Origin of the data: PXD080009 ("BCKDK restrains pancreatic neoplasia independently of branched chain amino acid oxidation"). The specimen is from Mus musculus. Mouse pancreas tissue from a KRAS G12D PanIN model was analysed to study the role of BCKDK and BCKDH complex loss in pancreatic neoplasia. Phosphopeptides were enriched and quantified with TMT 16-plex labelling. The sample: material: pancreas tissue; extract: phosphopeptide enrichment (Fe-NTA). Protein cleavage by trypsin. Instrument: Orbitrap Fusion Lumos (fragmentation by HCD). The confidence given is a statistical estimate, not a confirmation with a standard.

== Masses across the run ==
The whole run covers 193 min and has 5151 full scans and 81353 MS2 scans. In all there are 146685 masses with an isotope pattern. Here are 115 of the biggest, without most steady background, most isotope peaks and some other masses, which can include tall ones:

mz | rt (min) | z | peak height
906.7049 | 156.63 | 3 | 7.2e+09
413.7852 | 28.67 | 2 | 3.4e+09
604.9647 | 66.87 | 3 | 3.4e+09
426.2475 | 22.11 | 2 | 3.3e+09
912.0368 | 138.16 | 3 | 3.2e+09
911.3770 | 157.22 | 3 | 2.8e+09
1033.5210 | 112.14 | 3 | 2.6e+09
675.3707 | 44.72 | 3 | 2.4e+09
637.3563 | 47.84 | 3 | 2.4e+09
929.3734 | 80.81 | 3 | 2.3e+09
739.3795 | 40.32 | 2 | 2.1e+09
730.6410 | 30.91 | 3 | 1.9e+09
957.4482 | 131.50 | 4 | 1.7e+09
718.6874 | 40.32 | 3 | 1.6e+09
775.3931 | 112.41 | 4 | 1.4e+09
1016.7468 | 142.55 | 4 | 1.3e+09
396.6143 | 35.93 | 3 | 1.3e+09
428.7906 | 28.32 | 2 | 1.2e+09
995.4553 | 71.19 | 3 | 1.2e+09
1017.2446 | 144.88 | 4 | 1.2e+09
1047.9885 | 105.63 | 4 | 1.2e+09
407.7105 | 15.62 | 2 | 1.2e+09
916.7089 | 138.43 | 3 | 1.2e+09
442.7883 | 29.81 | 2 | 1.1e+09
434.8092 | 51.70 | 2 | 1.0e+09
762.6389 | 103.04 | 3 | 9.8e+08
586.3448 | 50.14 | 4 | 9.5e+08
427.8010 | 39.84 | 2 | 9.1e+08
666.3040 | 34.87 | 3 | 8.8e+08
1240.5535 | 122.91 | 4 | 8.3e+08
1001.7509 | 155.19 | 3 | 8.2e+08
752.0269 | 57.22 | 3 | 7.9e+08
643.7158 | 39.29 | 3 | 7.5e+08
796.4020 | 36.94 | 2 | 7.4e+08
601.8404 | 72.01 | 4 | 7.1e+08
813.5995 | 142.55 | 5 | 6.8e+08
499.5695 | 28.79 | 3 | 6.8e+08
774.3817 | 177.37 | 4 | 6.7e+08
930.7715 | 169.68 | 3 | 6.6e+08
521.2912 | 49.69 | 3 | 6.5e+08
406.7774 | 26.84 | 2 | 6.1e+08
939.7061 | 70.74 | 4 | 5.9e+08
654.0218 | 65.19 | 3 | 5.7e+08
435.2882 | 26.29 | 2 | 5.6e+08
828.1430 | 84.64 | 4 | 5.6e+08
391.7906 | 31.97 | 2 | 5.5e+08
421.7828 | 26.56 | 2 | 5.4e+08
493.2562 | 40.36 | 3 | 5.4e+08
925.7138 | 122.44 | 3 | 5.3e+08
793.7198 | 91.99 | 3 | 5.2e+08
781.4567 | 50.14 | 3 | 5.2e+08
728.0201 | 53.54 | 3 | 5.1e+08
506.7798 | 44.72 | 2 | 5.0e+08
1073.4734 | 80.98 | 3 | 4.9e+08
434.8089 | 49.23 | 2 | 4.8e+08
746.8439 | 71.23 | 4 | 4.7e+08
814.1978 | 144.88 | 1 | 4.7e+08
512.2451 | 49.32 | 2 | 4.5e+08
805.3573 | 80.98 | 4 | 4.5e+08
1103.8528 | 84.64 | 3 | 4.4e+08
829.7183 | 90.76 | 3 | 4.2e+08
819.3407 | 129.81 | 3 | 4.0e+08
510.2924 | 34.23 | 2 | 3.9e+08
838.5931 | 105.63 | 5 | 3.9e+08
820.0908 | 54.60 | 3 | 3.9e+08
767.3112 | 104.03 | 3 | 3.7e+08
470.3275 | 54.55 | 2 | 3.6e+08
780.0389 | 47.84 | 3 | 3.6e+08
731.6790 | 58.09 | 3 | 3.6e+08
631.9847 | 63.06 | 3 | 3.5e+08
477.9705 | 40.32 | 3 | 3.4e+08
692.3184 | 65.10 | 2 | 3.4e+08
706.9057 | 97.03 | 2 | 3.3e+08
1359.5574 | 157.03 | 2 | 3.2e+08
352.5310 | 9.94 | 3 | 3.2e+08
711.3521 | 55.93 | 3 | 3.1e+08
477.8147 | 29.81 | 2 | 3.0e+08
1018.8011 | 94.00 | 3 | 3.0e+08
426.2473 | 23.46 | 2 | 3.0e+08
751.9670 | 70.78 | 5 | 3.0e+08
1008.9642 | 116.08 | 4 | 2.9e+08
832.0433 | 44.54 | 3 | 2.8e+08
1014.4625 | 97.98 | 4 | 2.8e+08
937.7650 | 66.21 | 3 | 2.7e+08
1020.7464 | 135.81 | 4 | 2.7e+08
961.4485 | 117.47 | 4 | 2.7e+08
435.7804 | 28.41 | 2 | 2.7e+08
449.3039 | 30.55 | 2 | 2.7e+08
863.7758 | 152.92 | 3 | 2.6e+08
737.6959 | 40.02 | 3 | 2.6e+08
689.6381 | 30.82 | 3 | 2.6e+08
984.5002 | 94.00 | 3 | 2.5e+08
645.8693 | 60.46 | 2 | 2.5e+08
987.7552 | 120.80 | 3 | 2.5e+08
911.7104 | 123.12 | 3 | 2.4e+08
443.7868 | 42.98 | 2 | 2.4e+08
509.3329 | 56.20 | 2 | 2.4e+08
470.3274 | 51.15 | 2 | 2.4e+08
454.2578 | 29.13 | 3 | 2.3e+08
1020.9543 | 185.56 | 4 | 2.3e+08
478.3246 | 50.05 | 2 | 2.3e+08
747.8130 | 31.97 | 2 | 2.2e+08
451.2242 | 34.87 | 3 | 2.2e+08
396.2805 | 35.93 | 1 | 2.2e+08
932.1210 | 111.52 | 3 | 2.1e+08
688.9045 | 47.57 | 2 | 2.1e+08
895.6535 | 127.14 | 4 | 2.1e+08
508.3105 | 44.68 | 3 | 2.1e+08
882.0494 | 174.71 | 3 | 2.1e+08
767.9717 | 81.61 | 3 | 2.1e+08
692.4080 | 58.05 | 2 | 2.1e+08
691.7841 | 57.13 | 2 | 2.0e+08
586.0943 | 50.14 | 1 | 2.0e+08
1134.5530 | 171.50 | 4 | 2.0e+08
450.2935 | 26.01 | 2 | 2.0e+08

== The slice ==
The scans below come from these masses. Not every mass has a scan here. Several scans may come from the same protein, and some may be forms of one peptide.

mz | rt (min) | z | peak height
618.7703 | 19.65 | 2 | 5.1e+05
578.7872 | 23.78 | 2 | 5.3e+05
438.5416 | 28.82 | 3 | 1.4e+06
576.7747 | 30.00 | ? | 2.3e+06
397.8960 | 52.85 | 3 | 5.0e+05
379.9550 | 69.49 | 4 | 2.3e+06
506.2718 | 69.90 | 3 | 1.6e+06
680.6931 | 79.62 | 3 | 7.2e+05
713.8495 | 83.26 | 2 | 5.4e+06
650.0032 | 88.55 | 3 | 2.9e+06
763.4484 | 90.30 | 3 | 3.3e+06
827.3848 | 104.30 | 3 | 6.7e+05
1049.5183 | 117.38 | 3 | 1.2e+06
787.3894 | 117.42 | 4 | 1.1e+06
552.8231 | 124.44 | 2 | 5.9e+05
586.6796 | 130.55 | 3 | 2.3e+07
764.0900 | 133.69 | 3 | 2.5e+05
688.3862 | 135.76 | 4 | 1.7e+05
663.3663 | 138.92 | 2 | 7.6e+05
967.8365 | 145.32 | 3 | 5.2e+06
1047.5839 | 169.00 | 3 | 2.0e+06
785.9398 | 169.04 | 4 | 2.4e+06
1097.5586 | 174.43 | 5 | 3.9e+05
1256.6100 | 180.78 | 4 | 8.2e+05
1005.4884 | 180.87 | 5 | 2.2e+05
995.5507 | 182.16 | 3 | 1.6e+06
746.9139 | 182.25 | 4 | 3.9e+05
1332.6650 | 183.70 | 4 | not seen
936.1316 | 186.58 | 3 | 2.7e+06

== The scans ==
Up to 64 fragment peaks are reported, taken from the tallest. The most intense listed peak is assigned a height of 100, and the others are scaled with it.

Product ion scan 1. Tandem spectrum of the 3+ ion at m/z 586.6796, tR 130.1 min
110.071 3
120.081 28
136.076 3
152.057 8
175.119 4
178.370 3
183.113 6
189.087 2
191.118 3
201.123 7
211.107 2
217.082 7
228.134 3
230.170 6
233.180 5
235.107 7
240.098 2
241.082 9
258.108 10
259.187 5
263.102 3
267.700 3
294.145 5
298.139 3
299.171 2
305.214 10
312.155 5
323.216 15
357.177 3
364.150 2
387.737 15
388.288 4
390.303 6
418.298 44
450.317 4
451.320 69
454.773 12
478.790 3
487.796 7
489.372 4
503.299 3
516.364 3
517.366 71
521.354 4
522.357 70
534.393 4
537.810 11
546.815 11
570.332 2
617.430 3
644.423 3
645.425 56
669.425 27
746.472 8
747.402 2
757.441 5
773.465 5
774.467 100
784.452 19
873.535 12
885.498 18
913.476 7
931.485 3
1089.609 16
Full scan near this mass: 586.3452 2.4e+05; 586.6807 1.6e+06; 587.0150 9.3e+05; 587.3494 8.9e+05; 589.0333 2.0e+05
Putative peptide: (tmtpro)-LVQEVTDFAK(tmtpro)
ID confidence: 0.99
Could also be: none
Assigned peaks:
  451.320 y1
  522.357 y2
  669.425 y3
  784.452 y4
  885.498 y5
  418.298 b1
  517.366 b2
  645.425 b3
  774.467 b4
  873.535 b5
  1089.609 b7
  757.441 b4-NH3
  390.303 a1
  489.372 a2
  617.430 a3
  746.472 a4
  183.113 int VT-H2O
  189.087 int TD-CO
  201.123 int VT
  217.082 int TD
  228.134 int VQ
  235.107 int DF-CO
  240.098 int QE-H2O
  258.108 int QE
  263.102 int DF
  357.177 int VQE
  364.150 int TDF
  120.081 immonium F
  305.214 intact tag

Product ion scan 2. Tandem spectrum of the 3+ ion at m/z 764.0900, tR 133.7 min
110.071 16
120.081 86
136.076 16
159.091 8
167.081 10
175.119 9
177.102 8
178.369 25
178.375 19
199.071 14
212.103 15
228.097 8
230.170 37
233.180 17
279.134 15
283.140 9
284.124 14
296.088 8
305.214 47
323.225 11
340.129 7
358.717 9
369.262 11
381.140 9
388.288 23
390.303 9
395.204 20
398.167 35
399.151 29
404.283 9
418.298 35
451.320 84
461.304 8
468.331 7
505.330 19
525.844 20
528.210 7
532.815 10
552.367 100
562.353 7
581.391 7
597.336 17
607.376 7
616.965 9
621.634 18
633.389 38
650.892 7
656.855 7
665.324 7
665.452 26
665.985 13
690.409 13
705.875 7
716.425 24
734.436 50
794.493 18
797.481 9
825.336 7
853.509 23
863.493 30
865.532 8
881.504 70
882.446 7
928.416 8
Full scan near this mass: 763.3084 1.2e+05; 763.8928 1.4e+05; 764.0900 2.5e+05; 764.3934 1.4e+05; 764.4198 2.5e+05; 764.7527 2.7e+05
Putative peptide: (tmtpro)-LSQTFPNADFAEITK(tmtpro)
ID confidence: 0.99
Could also be: none
Assigned peaks:
  451.320 y1
  552.367 y2
  665.452 y3
  794.493 y4
  865.532 y5
  656.855 y9++
  418.298 b1
  505.330 b2
  633.389 b3
  734.436 b4
  881.504 b5
  716.425 b4-H2O
  863.493 b5-H2O
  390.303 a1
  853.509 a5
  212.103 int PN
  283.140 int PNA
  398.167 int PNAD
  120.081 immonium F
  305.214 intact tag

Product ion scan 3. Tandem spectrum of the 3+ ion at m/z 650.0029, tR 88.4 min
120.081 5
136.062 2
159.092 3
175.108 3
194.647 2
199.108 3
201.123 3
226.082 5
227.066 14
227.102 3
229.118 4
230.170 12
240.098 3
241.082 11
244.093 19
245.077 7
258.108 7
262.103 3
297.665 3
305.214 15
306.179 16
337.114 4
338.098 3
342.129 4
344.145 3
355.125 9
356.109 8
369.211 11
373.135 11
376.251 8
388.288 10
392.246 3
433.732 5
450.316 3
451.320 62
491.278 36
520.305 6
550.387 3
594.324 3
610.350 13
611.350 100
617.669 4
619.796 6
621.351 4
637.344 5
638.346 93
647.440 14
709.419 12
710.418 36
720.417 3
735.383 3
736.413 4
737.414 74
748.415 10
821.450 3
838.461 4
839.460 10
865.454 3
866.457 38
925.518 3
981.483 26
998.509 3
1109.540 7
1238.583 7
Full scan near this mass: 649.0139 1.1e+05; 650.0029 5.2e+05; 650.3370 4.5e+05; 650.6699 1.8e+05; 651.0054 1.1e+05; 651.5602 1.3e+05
Putative peptide: (tmtpro)-ADFVEDQEVC(cam)K(tmtpro)
ID confidence: 0.99
Could also be: none
Assigned peaks:
  451.320 y1
  611.350 y2
  306.179 y2++
  710.418 y3
  839.460 y4
  376.251 b1
  491.278 b2
  638.346 b3
  737.414 b4
  866.457 b5
  981.483 b6
  1109.540 b7
  1238.583 b8
  594.324 y2-NH3
  297.665 y2-NH3++
  821.450 y4-H2O
  610.350 a3
  709.419 a4
  838.461 a5
  201.123 int VE-CO
  227.066 int ED-H2O
  229.118 int VE
  240.098 int QE-H2O
  244.093 int DQ
  245.077 int ED
  258.108 int QE
  344.145 int VED
  355.125 int EDQ-H2O
  373.135 int EDQ
  120.081 immonium F
  305.214 intact tag

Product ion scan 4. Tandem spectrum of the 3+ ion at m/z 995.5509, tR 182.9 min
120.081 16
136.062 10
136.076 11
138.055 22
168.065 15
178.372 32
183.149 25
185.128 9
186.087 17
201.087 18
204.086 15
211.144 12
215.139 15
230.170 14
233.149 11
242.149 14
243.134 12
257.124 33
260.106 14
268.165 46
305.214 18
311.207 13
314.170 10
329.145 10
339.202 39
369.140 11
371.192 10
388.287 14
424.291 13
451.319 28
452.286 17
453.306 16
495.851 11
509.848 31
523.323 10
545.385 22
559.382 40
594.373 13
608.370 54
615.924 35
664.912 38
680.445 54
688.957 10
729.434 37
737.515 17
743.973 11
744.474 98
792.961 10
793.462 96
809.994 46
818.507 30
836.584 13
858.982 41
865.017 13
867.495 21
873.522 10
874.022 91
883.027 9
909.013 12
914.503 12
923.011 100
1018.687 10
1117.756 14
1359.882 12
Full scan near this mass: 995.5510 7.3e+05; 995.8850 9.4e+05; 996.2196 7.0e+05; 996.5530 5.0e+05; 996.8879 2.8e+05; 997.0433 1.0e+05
Putative peptide: (tmtpro)-K(tmtpro)VS(ph)LVLEQMQPLGALAGQAELT
ID confidence: 0.99
Could also be: none
Assigned peaks:
  233.149 y2
  737.515 b1
  836.584 b2
  608.370 b5++
  664.912 b6++
  729.434 b7++
  793.462 b8++
  858.982 b9++
  923.011 b10++
  215.139 y2-H2O
  453.306 b3-H3PO4++
  1018.687 b4-H3PO4
  509.848 b4-H3PO4++
  1117.756 b5-H3PO4
  559.382 b5-H3PO4++
  615.924 b6-H3PO4++
  1359.882 b7-H3PO4
  680.445 b7-H3PO4++
  744.474 b8-H3PO4++
  809.994 b9-H3PO4++
  874.022 b10-H3PO4++
  914.503 b10-NH3++
  183.149 int PL-CO
  185.128 int AL
  186.087 int GQ
  201.087 int AE
  211.144 int PL
  242.149 int LGA
  243.134 int LE
  257.124 int AGQ
  260.106 int QM
  268.165 int PLG
  314.170 int AEL
  329.145 int QAE
  339.202 int QPL
  371.192 int LEQ
  452.286 int PLGAL
  523.323 int PLGALA
  305.214 intact tag

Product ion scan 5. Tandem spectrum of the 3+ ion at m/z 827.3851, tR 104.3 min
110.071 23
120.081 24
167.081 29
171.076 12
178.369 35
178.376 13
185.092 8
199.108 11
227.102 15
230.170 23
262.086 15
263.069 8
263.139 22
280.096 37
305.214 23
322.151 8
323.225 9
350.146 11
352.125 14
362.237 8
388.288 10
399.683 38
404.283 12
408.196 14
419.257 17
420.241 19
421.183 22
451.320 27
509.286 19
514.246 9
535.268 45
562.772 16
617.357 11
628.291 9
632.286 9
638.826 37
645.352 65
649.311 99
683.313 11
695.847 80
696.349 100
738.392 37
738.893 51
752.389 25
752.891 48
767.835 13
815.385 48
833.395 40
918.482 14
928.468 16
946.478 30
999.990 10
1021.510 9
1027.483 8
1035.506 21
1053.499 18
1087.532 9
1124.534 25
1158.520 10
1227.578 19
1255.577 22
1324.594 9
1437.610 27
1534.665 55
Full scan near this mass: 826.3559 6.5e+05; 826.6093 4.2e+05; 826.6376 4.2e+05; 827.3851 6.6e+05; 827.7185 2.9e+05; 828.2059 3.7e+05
Putative peptide: (tmtpro)-DDNPSLPPFERPEAEAMC(cam)T
ID confidence: 0.99
Could also be: none
Assigned peaks:
  280.096 y2
  1437.610 y12
  1534.665 y13
  767.835 y13++
  420.241 b1
  535.268 b2
  649.311 b3
  833.395 b5
  946.478 b6
  999.990 b15++
  1035.506 b16++
  262.086 y2-H2O
  632.286 b3-NH3
  815.385 b5-H2O
  928.468 b6-H2O
  918.482 a6
  120.081 immonium F
  305.214 intact tag

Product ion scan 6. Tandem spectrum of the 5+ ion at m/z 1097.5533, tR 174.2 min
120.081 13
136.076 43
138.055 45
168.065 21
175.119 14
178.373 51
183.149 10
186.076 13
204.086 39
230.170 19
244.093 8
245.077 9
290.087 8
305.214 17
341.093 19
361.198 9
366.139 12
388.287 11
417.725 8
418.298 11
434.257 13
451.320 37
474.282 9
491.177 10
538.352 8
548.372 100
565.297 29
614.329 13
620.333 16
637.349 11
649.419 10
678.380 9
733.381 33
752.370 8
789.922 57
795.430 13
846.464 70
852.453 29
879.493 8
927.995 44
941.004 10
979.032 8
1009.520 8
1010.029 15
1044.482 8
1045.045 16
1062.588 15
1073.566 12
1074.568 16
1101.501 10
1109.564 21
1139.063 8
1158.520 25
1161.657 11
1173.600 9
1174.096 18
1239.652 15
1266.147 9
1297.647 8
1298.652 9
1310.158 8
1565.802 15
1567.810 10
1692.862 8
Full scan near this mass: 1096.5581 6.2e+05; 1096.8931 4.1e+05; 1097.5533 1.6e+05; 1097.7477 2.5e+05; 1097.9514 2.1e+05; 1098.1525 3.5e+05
Putative peptide: (tmtpro)-RHPYFYAPELLYYAEQYNEILTQC(cam)C(cam)AEADK(tmtpro)ESC(cam)LTPK(tmtpro)
ID confidence: 0.90
Could also be: none
Assigned peaks:
  451.320 y1
  548.372 y2
  649.419 y3
  979.032 y12++
  1139.063 y14++
  1310.158 y17++
  1239.652 b7
  620.333 b7++
  733.381 b9++
  789.922 b10++
  846.464 b11++
  927.995 b12++
  1009.520 b13++
  1045.045 b14++
  1109.564 b15++
  1173.600 b16++
  244.093 int NE
  120.081 immonium F
  136.076 immonium Y
  305.214 intact tag
  1010.029 b13++ isotope
  1174.096 b16++ isotope

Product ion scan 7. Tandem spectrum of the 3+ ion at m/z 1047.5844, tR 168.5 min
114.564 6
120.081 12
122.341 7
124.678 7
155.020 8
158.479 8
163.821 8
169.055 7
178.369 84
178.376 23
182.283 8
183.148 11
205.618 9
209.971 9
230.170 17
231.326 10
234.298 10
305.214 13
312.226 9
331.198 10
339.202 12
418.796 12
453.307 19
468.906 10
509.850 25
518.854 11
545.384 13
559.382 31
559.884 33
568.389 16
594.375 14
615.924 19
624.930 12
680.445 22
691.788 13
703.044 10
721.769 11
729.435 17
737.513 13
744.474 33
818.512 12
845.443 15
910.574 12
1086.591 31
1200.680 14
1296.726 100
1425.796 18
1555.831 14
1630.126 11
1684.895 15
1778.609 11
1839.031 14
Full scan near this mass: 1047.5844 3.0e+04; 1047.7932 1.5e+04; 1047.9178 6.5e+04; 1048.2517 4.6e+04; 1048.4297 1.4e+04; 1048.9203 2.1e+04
Putative peptide: (tmtpro)-K(tmtpro)VS(ph)LVLEQMQPLGALAGQAELTR
ID confidence: 0.99
Could also be: none
Assigned peaks:
  845.443 y8
  1086.591 y11
  1296.726 y13
  1555.831 y15
  737.513 b1
  418.796 b2++
  729.435 b7++
  453.307 b3-H3PO4++
  509.850 b4-H3PO4++
  559.382 b5-H3PO4++
  615.924 b6-H3PO4++
  680.445 b7-H3PO4++
  744.474 b8-H3PO4++
  339.202 int QPL
  305.214 intact tag
  559.884 b5-H3PO4++ isotope

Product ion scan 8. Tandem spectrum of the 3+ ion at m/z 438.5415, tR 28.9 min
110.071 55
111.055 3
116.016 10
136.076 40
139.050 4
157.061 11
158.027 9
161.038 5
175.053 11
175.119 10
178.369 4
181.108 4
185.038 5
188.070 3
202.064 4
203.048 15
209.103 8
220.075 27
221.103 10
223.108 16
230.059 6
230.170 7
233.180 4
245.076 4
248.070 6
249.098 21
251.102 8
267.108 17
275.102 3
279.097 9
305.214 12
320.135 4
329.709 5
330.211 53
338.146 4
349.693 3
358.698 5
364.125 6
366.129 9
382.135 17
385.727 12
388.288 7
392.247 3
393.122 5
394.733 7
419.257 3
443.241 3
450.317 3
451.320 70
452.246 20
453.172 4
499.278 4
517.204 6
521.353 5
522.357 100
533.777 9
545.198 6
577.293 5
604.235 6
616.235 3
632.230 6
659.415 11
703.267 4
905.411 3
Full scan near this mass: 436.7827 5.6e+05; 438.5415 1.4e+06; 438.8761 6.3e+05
Putative peptide: C(cam)SYDEHAK(tmtpro)
ID confidence: 0.99
Could also be: none
Assigned peaks:
  451.320 y1
  522.357 y2
  659.415 y3
  330.211 y3++
  394.733 y4++
  452.246 y5++
  533.777 y6++
  577.293 y7++
  248.070 b2
  385.727 y4-H2O++
  443.241 y5-H2O++
  230.059 b2-H2O
  393.122 b3-H2O
  220.075 a2
  181.108 int HA-CO
  209.103 int HA
  223.108 int SY-CO
  245.076 int DE
  249.098 int EH-H2O
  251.102 int SY
  267.108 int EH
  279.097 int YD
  320.135 int EHA-H2O
  338.146 int EHA
  364.125 int DEH-H2O
  366.129 int SYD
  382.135 int DEH
  453.172 int DEHA
  545.198 int YDEH
  110.071 immonium H
  136.076 immonium Y
  305.214 intact tag

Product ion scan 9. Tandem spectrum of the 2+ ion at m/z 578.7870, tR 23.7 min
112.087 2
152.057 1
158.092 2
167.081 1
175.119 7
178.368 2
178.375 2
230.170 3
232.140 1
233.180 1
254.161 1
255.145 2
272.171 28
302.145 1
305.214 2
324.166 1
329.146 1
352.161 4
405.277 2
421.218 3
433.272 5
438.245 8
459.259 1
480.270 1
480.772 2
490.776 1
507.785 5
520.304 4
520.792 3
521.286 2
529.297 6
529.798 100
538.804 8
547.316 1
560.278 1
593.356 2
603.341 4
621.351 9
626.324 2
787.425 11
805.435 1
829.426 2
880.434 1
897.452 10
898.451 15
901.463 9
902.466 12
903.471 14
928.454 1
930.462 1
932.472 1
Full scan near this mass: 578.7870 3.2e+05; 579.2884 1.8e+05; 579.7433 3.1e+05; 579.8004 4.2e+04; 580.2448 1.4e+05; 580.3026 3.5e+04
Putative peptide: (tmtpro)-QSTPS(ph)PR
ID confidence: 0.98
Could also be: none
Assigned peaks:
  175.119 y1
  272.171 y2
  433.272 b1
  520.304 b2
  621.351 b3
  158.092 y1-NH3
  254.161 y2-H2O
  255.145 y2-NH3
  438.245 y4-H3PO4
  626.324 y6-H3PO4
  603.341 b3-H2O
  787.425 b5-H3PO4
  405.277 a1
  593.356 a3
  529.798 precursor-H3PO4++
  112.087 immonium R-NH3
  305.214 intact tag

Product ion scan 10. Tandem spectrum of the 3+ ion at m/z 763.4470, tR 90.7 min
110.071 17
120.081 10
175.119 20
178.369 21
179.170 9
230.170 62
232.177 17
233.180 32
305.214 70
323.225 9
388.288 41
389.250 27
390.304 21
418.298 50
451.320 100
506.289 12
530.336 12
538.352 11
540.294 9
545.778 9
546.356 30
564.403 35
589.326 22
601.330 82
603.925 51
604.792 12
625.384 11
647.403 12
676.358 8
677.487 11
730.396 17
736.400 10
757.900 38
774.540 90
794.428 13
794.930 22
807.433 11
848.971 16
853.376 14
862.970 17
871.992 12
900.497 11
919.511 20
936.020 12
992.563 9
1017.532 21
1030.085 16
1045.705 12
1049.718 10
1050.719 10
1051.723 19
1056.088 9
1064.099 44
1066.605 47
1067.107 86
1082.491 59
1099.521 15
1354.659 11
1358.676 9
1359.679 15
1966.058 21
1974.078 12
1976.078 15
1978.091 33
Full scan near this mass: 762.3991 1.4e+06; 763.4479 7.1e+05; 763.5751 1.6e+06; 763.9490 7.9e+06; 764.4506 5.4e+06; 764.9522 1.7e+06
Putative peptide: (tmtpro)-LQTC(cam)C(cam)DK(tmtpro)PLLK(tmtpro)
ID confidence: 0.99
Could also be: none
Assigned peaks:
  451.320 y1
  564.403 y2
  677.487 y3
  774.540 y4
  603.925 y5++
  871.992 y9++
  936.020 y10++
  418.298 b1
  546.356 b2
  647.403 b3
  807.433 b4
  1082.491 b6
  757.900 b7++
  862.970 b9++
  919.511 b10++
  390.304 a1
  305.214 intact tag

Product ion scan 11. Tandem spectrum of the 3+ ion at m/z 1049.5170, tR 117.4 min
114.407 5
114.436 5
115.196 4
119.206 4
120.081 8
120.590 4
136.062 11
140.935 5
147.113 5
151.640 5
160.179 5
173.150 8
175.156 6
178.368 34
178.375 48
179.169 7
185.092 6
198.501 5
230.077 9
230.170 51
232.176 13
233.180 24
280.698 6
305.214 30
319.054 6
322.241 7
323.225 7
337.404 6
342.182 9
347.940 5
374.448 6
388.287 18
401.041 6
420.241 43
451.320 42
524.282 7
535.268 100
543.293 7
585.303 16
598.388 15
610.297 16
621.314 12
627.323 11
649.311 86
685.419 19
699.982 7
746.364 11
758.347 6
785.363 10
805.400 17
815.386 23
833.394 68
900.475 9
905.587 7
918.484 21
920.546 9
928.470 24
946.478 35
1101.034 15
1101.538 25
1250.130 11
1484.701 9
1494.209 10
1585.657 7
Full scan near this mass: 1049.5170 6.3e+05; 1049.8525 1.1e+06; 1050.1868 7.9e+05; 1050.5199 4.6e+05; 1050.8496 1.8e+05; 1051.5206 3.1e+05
Relative to scan 5, this peptide measures about 666.40 Da heavier. Recurring here: that scan's b1, b2, b3, b5 and b6.
Putative peptide: (tmtpro)-DDNPSLPPFERPEAEAMC(cam)TSFK(tmtpro)
ID confidence: 0.90
Could also be: none
Assigned peaks:
  451.320 y1
  598.388 y2
  685.419 y3
  420.241 b1
  535.268 b2
  649.311 b3
  746.364 b4
  833.394 b5
  946.478 b6
  1101.034 b17++
  815.386 b5-H2O
  928.470 b6-H2O
  621.314 a3
  805.400 a5
  918.484 a6
  185.092 int PS
  230.077 int DN
  342.182 int PPF
  627.323 int PPFER
  120.081 immonium F
  305.214 intact tag
  1101.538 b17++ isotope

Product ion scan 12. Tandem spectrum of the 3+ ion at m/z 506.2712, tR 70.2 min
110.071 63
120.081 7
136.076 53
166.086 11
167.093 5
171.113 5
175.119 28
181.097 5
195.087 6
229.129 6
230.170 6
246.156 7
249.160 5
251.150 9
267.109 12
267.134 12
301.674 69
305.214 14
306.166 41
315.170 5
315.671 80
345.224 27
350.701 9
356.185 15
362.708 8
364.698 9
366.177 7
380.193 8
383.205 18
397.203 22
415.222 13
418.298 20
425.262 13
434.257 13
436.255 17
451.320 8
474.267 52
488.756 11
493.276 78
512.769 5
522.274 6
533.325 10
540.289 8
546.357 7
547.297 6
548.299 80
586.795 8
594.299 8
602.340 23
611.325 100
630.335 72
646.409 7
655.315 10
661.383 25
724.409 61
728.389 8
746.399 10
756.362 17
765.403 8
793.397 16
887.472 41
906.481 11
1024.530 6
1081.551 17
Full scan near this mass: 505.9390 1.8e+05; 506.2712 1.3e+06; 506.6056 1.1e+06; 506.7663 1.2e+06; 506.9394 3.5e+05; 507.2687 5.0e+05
Putative peptide: (tmtpro)-MGHYLHEVAR
ID confidence: 0.99
Could also be: none
Assigned peaks:
  175.119 y1
  246.156 y2
  345.224 y3
  474.267 y4
  611.325 y5
  306.166 y5++
  724.409 y6
  362.708 y6++
  887.472 y7
  1024.530 y8
  512.769 y8++
  1081.551 y9
  436.255 b1
  493.276 b2
  630.335 b3
  315.671 b3++
  793.397 b4
  397.203 b4++
  906.481 b5
  522.274 b6++
  586.795 b7++
  229.129 y2-NH3
  594.299 y5-NH3
  602.340 a3
  765.403 a4
  167.093 int GH-CO
  171.113 int VA
  195.087 int GH
  251.150 int LH
  267.109 int HE
  366.177 int HEV
  380.193 int LHE
  110.071 immonium H
  136.076 immonium Y
  305.214 intact tag

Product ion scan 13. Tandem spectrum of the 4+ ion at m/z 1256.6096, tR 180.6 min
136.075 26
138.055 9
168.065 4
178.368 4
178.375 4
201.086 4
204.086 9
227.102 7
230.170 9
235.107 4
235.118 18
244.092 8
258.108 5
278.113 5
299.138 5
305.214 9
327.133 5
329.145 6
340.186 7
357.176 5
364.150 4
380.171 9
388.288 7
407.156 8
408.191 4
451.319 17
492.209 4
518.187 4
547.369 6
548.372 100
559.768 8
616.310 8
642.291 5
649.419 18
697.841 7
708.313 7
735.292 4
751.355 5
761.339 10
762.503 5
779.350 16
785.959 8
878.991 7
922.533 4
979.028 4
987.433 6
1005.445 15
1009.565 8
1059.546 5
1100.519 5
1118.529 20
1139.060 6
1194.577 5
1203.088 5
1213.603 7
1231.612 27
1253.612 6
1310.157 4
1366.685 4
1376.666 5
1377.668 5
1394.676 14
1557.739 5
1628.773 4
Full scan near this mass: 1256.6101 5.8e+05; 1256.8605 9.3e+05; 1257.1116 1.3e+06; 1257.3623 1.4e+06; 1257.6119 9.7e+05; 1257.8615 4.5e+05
Relative to scan 6, this peptide measures about 460.32 Da lighter. Recurring here: scan 6's y1, y2, y3, y12++, y14++ and y17++. Shifted by that mass, divided by the ion's charge: that scan's b10++ to 559.768 (b9++ here), b11++ to 616.310 (b10++ here), b12++ to 697.841 (b11++ here).
Putative peptide: HPYFYAPELLYYAEQYNEILTQC(cam)C(cam)AEADK(tmtpro)ESC(cam)LTPK(tmtpro)
ID confidence: 0.99
Could also be: none
Assigned peaks:
  451.319 y1
  548.372 y2
  649.419 y3
  762.503 y4
  922.533 y5
  1009.565 y6
  785.959 y8++
  878.991 y10++
  979.028 y12++
  1139.060 y14++
  1203.088 y15++
  1253.612 y16++
  1310.157 y17++
  1366.685 y18++
  235.118 b2
  708.313 b5
  779.350 b6
  1005.445 b8
  1118.529 b9
  559.768 b9++
  1231.612 b10
  616.310 b10++
  1394.676 b11
  697.841 b11++
  1557.739 b12
  1628.773 b13
  1194.577 y15-NH3++
  380.171 b3-H2O
  761.339 b6-H2O
  987.433 b8-H2O
  1100.519 b9-H2O
  1213.603 b10-H2O
  1376.666 b11-H2O
  751.355 a6
  201.086 int AE
  227.102 int PE
  235.107 int YA
  244.092 int NE
  258.108 int EQ
  278.113 int YN
  299.138 int YY-CO
  327.133 int YY
  329.145 int AEQ
  340.186 int PEL
  357.176 int NEI
  364.150 int YAE
  407.156 int YNE
  408.191 int PYF
  492.209 int YAEQ
  642.291 int PYFYA
  136.075 immonium Y
  305.214 intact tag
  1377.668 b11-H2O isotope

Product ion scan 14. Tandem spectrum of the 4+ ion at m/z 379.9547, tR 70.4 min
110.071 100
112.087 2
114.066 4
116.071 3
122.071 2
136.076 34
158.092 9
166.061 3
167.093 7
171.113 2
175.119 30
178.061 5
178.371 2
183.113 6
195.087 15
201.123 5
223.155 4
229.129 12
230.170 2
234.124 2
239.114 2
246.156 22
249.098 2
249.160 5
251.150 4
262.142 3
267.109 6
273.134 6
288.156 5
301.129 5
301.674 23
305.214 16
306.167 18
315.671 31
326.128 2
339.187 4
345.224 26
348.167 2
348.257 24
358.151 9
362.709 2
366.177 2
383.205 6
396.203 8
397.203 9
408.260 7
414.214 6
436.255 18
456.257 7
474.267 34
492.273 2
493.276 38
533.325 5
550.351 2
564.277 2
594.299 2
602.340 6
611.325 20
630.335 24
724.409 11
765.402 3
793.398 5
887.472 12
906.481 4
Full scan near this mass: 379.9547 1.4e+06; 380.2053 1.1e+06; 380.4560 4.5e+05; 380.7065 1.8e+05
Same neutral mass as scan 12, in a different charge state and at about the same time. Recurring here: that scan's y2, y3, y4, y5, y5++, y6, y6++ and y7.
Putative peptide: (tmtpro)-MGHYLHEVAR
ID confidence: 0.99
Could also be: none
Assigned peaks:
  175.119 y1
  246.156 y2
  345.224 y3
  474.267 y4
  611.325 y5
  306.167 y5++
  724.409 y6
  362.709 y6++
  887.472 y7
  436.255 b1
  493.276 b2
  630.335 b3
  315.671 b3++
  793.398 b4
  397.203 b4++
  906.481 b5
  158.092 y1-NH3
  229.129 y2-NH3
  456.257 y4-H2O
  594.299 y5-NH3
  408.260 a1
  602.340 a3
  765.402 a4
  167.093 int GH-CO
  171.113 int VA
  195.087 int GH
  223.155 int LH-CO
  239.114 int HE-CO
  249.098 int HE-H2O
  251.150 int LH
  267.109 int HE
  273.134 int HY-CO
  301.129 int HY
  348.167 int HEV-H2O
  358.151 int GHY
  366.177 int HEV
  414.214 int HYL
  110.071 immonium H
  112.087 immonium R-NH3
  136.076 immonium Y
  305.214 intact tag

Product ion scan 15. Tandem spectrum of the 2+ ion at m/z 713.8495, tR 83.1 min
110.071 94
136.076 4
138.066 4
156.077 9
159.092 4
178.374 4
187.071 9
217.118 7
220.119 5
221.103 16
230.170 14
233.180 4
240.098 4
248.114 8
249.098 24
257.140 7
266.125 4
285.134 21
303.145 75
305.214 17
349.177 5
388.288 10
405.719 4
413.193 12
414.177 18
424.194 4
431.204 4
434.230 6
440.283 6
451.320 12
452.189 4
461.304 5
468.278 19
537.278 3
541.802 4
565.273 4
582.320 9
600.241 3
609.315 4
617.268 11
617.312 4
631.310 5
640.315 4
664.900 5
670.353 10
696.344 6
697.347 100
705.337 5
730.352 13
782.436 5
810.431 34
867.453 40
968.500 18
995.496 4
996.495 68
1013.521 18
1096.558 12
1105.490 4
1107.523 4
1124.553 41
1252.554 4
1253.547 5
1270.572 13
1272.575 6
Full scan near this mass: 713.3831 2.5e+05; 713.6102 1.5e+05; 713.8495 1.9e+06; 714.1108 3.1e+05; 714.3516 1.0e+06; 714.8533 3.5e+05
Putative peptide: (tmtpro)-YNDLGEQHF
ID confidence: 0.99
Could also be: none
Assigned peaks:
  303.145 y2
  431.204 y3
  617.268 y5
  730.352 y6
  468.278 b1
  582.320 b2
  697.347 b3
  810.431 b4
  867.453 b5
  996.495 b6
  1124.553 b7
  631.310 b8++
  285.134 y2-H2O
  413.193 y3-H2O
  414.177 y3-NH3
  600.241 y5-NH3
  1107.523 b7-NH3
  440.283 a1
  782.436 a4
  968.500 a6
  1096.558 a7
  705.337 precursor-NH3++
  187.071 int GE
  266.125 int QH
  452.189 int GEQH
  110.071 immonium H
  136.076 immonium Y
  305.214 intact tag

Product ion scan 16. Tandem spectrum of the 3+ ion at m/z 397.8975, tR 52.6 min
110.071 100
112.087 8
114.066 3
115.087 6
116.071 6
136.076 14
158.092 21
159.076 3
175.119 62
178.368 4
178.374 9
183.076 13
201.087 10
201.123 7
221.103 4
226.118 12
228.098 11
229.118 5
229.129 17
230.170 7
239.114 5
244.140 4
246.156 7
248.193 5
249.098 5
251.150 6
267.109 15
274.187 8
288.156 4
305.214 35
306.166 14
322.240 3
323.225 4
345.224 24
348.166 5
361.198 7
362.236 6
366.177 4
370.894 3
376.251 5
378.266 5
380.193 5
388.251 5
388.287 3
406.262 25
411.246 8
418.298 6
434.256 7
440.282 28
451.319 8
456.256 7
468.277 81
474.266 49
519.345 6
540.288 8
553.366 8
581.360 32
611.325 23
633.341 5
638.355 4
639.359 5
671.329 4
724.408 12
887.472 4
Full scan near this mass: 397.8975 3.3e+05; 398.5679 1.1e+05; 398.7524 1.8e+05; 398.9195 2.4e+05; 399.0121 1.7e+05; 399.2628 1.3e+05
Compared with scan 14, this peptide measures about 325.12 Da lighter. Shared peaks include scan 14's y1, y2, y3, y4, y5, y5++ and y6. Shifted by that mass: that scan's b4 to 468.277 (b1 here), b5 to 581.360 (b2 here).
Putative peptide: (tmtpro)-YLHEVAR
ID confidence: 0.99
Could also be: none
Assigned peaks:
  175.119 y1
  246.156 y2
  345.224 y3
  474.266 y4
  611.325 y5
  306.166 y5++
  724.408 y6
  468.277 b1
  581.360 b2
  158.092 y1-NH3
  229.129 y2-NH3
  456.256 y4-H2O
  440.282 a1
  553.366 a2
  201.123 int EV-CO
  229.118 int EV
  239.114 int HE-CO
  249.098 int HE-H2O
  251.150 int LH
  267.109 int HE
  348.166 int HEV-H2O
  366.177 int HEV
  380.193 int LHE
  110.071 immonium H
  112.087 immonium R-NH3
  136.076 immonium Y
  305.214 intact tag

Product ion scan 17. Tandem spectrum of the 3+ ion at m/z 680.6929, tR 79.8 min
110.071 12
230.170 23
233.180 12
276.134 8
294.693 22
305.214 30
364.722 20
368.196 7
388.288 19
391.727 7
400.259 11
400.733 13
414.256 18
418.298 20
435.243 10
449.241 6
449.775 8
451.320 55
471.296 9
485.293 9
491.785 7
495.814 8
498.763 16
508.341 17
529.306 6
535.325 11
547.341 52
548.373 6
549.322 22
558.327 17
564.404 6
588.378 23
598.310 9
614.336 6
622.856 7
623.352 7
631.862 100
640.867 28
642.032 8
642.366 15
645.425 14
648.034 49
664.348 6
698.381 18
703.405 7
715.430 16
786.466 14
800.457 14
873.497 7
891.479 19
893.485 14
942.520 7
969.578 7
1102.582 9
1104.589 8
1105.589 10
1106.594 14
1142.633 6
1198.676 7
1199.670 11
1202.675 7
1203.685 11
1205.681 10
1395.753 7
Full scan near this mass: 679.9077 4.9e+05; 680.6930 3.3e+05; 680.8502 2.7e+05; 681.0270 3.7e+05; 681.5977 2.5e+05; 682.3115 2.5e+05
Putative peptide: (tmtpro)-LEPAASSLS(ph)PDHK(tmtpro)
ID confidence: 0.99
Could also be: none
Assigned peaks:
  451.320 y1
  588.378 y2
  294.693 y2++
  703.405 y3
  800.457 y4
  400.733 y4++
  418.298 b1
  547.341 b2
  715.430 b4
  786.466 b5
  873.497 b6
  391.727 y4-H2O++
  435.243 y5-H3PO4++
  491.785 y6-H3PO4++
  614.336 y9-H3PO4++
  1395.753 y11-H3PO4
  698.381 y11-H3PO4++
  942.520 b7-H2O
  1142.633 b9-H3PO4
  648.034 precursor-H3PO4+++
  110.071 immonium H
  305.214 intact tag

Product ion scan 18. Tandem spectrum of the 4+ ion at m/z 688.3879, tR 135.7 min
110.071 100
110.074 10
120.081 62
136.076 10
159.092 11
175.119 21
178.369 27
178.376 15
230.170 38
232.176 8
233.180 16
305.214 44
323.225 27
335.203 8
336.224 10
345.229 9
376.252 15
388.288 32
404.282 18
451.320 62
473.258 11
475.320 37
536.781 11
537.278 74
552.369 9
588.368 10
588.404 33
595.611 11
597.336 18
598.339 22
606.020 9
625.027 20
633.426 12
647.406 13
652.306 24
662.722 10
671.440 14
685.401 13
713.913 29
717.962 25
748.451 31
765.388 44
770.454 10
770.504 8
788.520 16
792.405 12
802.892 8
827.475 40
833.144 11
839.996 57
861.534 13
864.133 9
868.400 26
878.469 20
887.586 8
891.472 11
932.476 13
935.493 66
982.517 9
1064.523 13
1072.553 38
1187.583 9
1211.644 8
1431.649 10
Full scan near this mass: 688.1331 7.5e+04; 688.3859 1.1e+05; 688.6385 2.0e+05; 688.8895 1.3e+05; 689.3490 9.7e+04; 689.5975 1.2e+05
Putative peptide: (tmtpro)-AVLTVVK(tmtpro)DEDHGILDQFSR
ID confidence: 0.99
Could also be: none
Assigned peaks:
  175.119 y1
  537.278 y4
  652.306 y5
  765.388 y6
  878.469 y7
  935.493 y8
  1072.553 y9
  536.781 y9++
  1187.583 y10
  1431.649 y12
  932.476 y13++
  376.252 b1
  475.320 b2
  588.404 b3
  788.520 b5
  887.586 b6
  717.962 b8++
  839.996 b10++
  606.020 b11+++
  625.027 b12+++
  662.722 b13+++
  671.440 b4-H2O
  770.504 b5-H2O
  647.406 int VK(tmtpro)D
  792.405 int K(tmtpro)DED
  110.071 immonium H
  120.081 immonium F
  305.214 intact tag

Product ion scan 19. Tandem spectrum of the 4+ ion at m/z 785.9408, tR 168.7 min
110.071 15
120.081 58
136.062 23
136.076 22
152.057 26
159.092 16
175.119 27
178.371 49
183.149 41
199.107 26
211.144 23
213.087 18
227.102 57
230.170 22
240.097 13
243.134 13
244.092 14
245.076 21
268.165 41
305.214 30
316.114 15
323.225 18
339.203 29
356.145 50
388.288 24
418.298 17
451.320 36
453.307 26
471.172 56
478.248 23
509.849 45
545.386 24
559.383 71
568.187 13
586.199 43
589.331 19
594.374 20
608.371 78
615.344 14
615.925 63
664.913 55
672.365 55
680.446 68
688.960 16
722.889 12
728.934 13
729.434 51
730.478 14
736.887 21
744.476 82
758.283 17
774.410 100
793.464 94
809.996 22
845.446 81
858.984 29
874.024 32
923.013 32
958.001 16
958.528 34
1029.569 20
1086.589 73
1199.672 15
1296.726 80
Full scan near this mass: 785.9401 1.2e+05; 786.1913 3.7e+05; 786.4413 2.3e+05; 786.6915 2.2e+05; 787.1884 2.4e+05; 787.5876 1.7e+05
Same neutral mass as scan 7, at another charge and at about the same time. Shared peaks include that scan's b7++, y8, y11 and y13.
Putative peptide: (tmtpro)-K(tmtpro)VS(ph)LVLEQMQPLGALAGQAELTR
ID confidence: 0.99
Could also be: none
Assigned peaks:
  175.119 y1
  589.331 y5
  774.410 y7
  845.446 y8
  958.528 y9
  1029.569 y10
  1086.589 y11
  1199.672 y12
  1296.726 y13
  608.371 b5++
  664.913 b6++
  729.434 b7++
  793.464 b8++
  858.984 b9++
  923.013 b10++
  453.307 b3-H3PO4++
  509.849 b4-H3PO4++
  559.383 b5-H3PO4++
  615.925 b6-H3PO4++
  680.446 b7-H3PO4++
  744.476 b8-H3PO4++
  809.996 b9-H3PO4++
  874.024 b10-H3PO4++
  183.149 int PL-CO
  211.144 int PL
  243.134 int LE
  268.165 int PLG
  339.203 int QPL
  305.214 intact tag

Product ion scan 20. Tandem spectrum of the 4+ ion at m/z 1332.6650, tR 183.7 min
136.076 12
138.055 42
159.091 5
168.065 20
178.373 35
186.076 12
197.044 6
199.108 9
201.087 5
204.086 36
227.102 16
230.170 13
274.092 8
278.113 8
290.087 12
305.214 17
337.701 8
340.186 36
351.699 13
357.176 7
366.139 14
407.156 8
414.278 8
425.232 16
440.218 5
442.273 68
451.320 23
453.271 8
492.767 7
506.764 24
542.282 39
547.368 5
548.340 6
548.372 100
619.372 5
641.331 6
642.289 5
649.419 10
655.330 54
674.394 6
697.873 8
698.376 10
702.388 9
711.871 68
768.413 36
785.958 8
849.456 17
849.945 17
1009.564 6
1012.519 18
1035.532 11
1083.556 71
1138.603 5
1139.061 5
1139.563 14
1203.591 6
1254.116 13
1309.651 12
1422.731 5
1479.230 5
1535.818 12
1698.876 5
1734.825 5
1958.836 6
Against scan 13, this peptide measures about 304.22 Da heavier. The peaks in common include scan 13's y1, y2, y3, y6, y8++ and y14++. Shifted by that mass, divided by the ion's charge: scan 13's b5 to 1012.519, b6 to 1083.556, b8 to 1309.651, b9 to 1422.731, b9++ to 711.871.
Putative peptide: (tmtpro)-HPYFYAPELLYYAEQYNEILTQC(cam)C(cam)AEADK(tmtpro)ESC(cam)LTPK(tmtpro)
ID confidence: 0.90
Could also be: none
Assigned peaks:
  451.320 y1
  548.372 y2
  649.419 y3
  1009.564 y6
  1138.603 y7
  785.958 y8++
  1139.061 y14++
  442.273 b1
  702.388 b3
  351.699 b3++
  849.456 b4
  425.232 b4++
  1012.519 b5
  506.764 b5++
  1083.556 b6
  542.282 b6++
  1309.651 b8
  655.330 b8++
  1422.731 b9
  711.871 b9++
  1535.818 b10
  768.413 b10++
  1698.876 b11
  849.945 b11++
  1479.230 y20-H2O++
  414.278 a1
  674.394 a3
  199.108 int TP
  201.087 int AE
  227.102 int PE
  278.113 int YN
  340.186 int PEL
  357.176 int NEI
  407.156 int YNE
  440.218 int LYY
  453.271 int PELL
  619.372 int ADK(tmtpro)
  642.289 int PYFYA
  136.076 immonium Y
  305.214 intact tag

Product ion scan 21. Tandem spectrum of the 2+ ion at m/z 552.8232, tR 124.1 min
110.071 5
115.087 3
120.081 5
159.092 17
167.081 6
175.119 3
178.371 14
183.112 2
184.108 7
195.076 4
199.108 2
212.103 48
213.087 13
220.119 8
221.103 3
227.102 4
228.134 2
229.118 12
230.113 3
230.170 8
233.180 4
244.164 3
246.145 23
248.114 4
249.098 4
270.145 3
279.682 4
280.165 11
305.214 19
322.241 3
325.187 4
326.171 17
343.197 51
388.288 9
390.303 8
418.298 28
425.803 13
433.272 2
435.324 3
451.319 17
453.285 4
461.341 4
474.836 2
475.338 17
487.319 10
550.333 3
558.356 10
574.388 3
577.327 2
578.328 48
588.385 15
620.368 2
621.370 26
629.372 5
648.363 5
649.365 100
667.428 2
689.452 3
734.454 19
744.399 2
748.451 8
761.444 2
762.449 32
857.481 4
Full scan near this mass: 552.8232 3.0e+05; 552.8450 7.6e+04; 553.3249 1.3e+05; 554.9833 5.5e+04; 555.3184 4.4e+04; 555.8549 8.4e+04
Putative peptide: (tmtpro)-LC(cam)AIPNL
ID confidence: 0.95
Could also be: none
Assigned peaks:
  246.145 y2
  343.197 y3
  418.298 b1
  578.328 b2
  649.365 b3
  762.449 b4
  228.134 y2-H2O
  229.118 y2-NH3
  325.187 y3-H2O
  326.171 y3-NH3
  390.303 a1
  550.333 a2
  621.370 a3
  734.454 a4
  184.108 int PN-CO
  212.103 int PN
  305.214 intact tag

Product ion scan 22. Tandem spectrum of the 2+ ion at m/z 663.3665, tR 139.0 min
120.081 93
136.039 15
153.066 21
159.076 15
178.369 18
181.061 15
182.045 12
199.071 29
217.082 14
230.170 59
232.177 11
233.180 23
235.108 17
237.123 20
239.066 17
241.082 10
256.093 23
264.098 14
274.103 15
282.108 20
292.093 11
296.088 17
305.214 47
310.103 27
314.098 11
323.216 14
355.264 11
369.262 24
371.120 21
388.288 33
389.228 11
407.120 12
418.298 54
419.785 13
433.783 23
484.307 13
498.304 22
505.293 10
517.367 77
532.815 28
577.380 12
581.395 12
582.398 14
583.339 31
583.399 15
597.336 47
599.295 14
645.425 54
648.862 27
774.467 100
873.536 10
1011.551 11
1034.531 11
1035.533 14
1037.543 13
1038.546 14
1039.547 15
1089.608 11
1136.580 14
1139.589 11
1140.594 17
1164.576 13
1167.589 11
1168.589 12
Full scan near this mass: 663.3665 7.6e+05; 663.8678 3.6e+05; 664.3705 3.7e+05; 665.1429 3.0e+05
Relative to scan 1, the neutral mass is about 432.30 Da lighter. Shared peaks include that scan's b1, b2, b3, b4, b5 and b7. Shifted by that mass: that scan's y3 to 237.123 (y2 here).
Putative peptide: (tmtpro)-LVQEVTDFA
ID confidence: 0.98
Could also be: none
Assigned peaks:
  237.123 y2
  418.298 b1
  517.367 b2
  645.425 b3
  774.467 b4
  873.536 b5
  1089.608 b7
  120.081 immonium F
  305.214 intact tag

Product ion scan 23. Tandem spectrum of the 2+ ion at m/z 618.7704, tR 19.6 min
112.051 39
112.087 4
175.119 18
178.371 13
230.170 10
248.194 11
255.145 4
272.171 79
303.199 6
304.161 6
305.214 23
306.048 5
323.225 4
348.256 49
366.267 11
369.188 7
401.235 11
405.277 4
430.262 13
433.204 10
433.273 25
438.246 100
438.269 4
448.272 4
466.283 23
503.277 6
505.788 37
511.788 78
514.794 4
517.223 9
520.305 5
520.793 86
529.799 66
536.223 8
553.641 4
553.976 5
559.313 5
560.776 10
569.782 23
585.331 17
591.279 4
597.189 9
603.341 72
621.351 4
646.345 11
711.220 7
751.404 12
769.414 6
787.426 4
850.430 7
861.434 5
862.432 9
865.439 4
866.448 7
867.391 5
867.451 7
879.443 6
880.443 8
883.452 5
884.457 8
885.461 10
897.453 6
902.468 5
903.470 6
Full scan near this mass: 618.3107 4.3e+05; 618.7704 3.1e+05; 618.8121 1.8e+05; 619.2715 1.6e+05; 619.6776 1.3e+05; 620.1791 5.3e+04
Against scan 9, the neutral mass is about 79.97 Da heavier. Recurring here: that scan's b1, b2, y1 and y2.
Putative peptide: (tmtpro)-QST(ph)PS(ph)PR
ID confidence: 0.99
Could also be: none
Assigned peaks:
  175.119 y1
  272.171 y2
  536.223 y4
  433.273 b1
  520.305 b2
  255.145 y2-NH3
  438.246 y4-H3PO4
  503.277 b2-NH3
  603.341 b3-H3PO4
  867.391 b5-H3PO4
  405.277 a1
  569.782 precursor-H3PO4++
  112.087 immonium R-NH3
  305.214 intact tag

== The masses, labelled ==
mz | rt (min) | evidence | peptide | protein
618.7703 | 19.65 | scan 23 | (tmtpro)-QST(ph)PS(ph)PR | Pakap
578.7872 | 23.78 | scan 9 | (tmtpro)-QSTPS(ph)PR | Pakap
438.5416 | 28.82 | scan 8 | C(cam)SYDEHAK(tmtpro) | Alb
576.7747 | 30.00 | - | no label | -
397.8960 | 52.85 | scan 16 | (tmtpro)-YLHEVAR | Alb (or a close relative)
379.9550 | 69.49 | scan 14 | (tmtpro)-MGHYLHEVAR | Alb
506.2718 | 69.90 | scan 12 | (tmtpro)-MGHYLHEVAR | Alb
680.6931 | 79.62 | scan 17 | (tmtpro)-LEPAASSLS(ph)PDHK(tmtpro) | Pakap
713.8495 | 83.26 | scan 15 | (tmtpro)-YNDLGEQHF | Alb
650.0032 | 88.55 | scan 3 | (tmtpro)-ADFVEDQEVC(cam)K(tmtpro) | Alb
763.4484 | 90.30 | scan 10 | (tmtpro)-LQTC(cam)C(cam)DK(tmtpro)PLLK(tmtpro) | Alb
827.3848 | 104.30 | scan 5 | (tmtpro)-DDNPSLPPFERPEAEAMC(cam)T | Alb
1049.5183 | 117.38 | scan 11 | (tmtpro)-DDNPSLPPFERPEAEAMC(cam)TSFK(tmtpro) | Alb
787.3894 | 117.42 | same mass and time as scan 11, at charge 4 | (tmtpro)-DDNPSLPPFERPEAEAMC(cam)TSFK(tmtpro) | Alb
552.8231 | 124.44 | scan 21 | (tmtpro)-LC(cam)AIPNL | Alb
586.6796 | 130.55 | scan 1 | (tmtpro)-LVQEVTDFAK(tmtpro) | Alb
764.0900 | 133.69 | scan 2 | (tmtpro)-LSQTFPNADFAEITK(tmtpro) | Alb
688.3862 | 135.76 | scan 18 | (tmtpro)-AVLTVVK(tmtpro)DEDHGILDQFSR | Pakap
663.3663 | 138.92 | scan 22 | (tmtpro)-LVQEVTDFA | Alb
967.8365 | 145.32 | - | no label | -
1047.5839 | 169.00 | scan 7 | (tmtpro)-K(tmtpro)VS(ph)LVLEQMQPLGALAGQAELTR | Cgn
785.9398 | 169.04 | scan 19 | (tmtpro)-K(tmtpro)VS(ph)LVLEQMQPLGALAGQAELTR | Cgn
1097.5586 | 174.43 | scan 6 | (tmtpro)-RHPYFYAPELLYYAEQYNEILTQC(cam)C(cam)AEADK(tmtpro)ESC(cam)LTPK(tmtpro) | Alb
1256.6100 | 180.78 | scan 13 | HPYFYAPELLYYAEQYNEILTQC(cam)C(cam)AEADK(tmtpro)ESC(cam)LTPK(tmtpro) | Alb
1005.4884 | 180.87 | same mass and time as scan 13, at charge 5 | HPYFYAPELLYYAEQYNEILTQC(cam)C(cam)AEADK(tmtpro)ESC(cam)LTPK(tmtpro) | Alb
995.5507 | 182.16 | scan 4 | (tmtpro)-K(tmtpro)VS(ph)LVLEQMQPLGALAGQAELT | Cgn
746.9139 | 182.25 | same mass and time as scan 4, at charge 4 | (tmtpro)-K(tmtpro)VS(ph)LVLEQMQPLGALAGQAELT | Cgn
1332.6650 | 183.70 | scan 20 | (tmtpro)-HPYFYAPELLYYAEQYNEILTQC(cam)C(cam)AEADK(tmtpro)ESC(cam)LTPK(tmtpro) | Alb
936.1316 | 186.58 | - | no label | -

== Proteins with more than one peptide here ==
- Scans 1, 2, 3, 5, 6, 8, 10, 11, 12, 13, 14, 15, 16, 20, 21 and 22: 14 peptides of Albumin (Alb, P07724). These scans cover residues 35-43, 58-75, 98-104, 131-152, 159-205, 243-257, 299-309 and 331-341 of its 608 residues. 1 of the peptides could also come from a close relative.
- Scans 4, 7 and 19: 2 peptides of Isoform 2 of Cingulin (Cgn, P59242-2). These scans cover residues 324-346 of its 1183 residues.
- Scans 9, 17, 18 and 23: 3 peptides of PALM2-AKAP2 fusion protein (Pakap, O54931). These scans cover residues 183-195, 659-677 and 960-966 of its 1089 residues.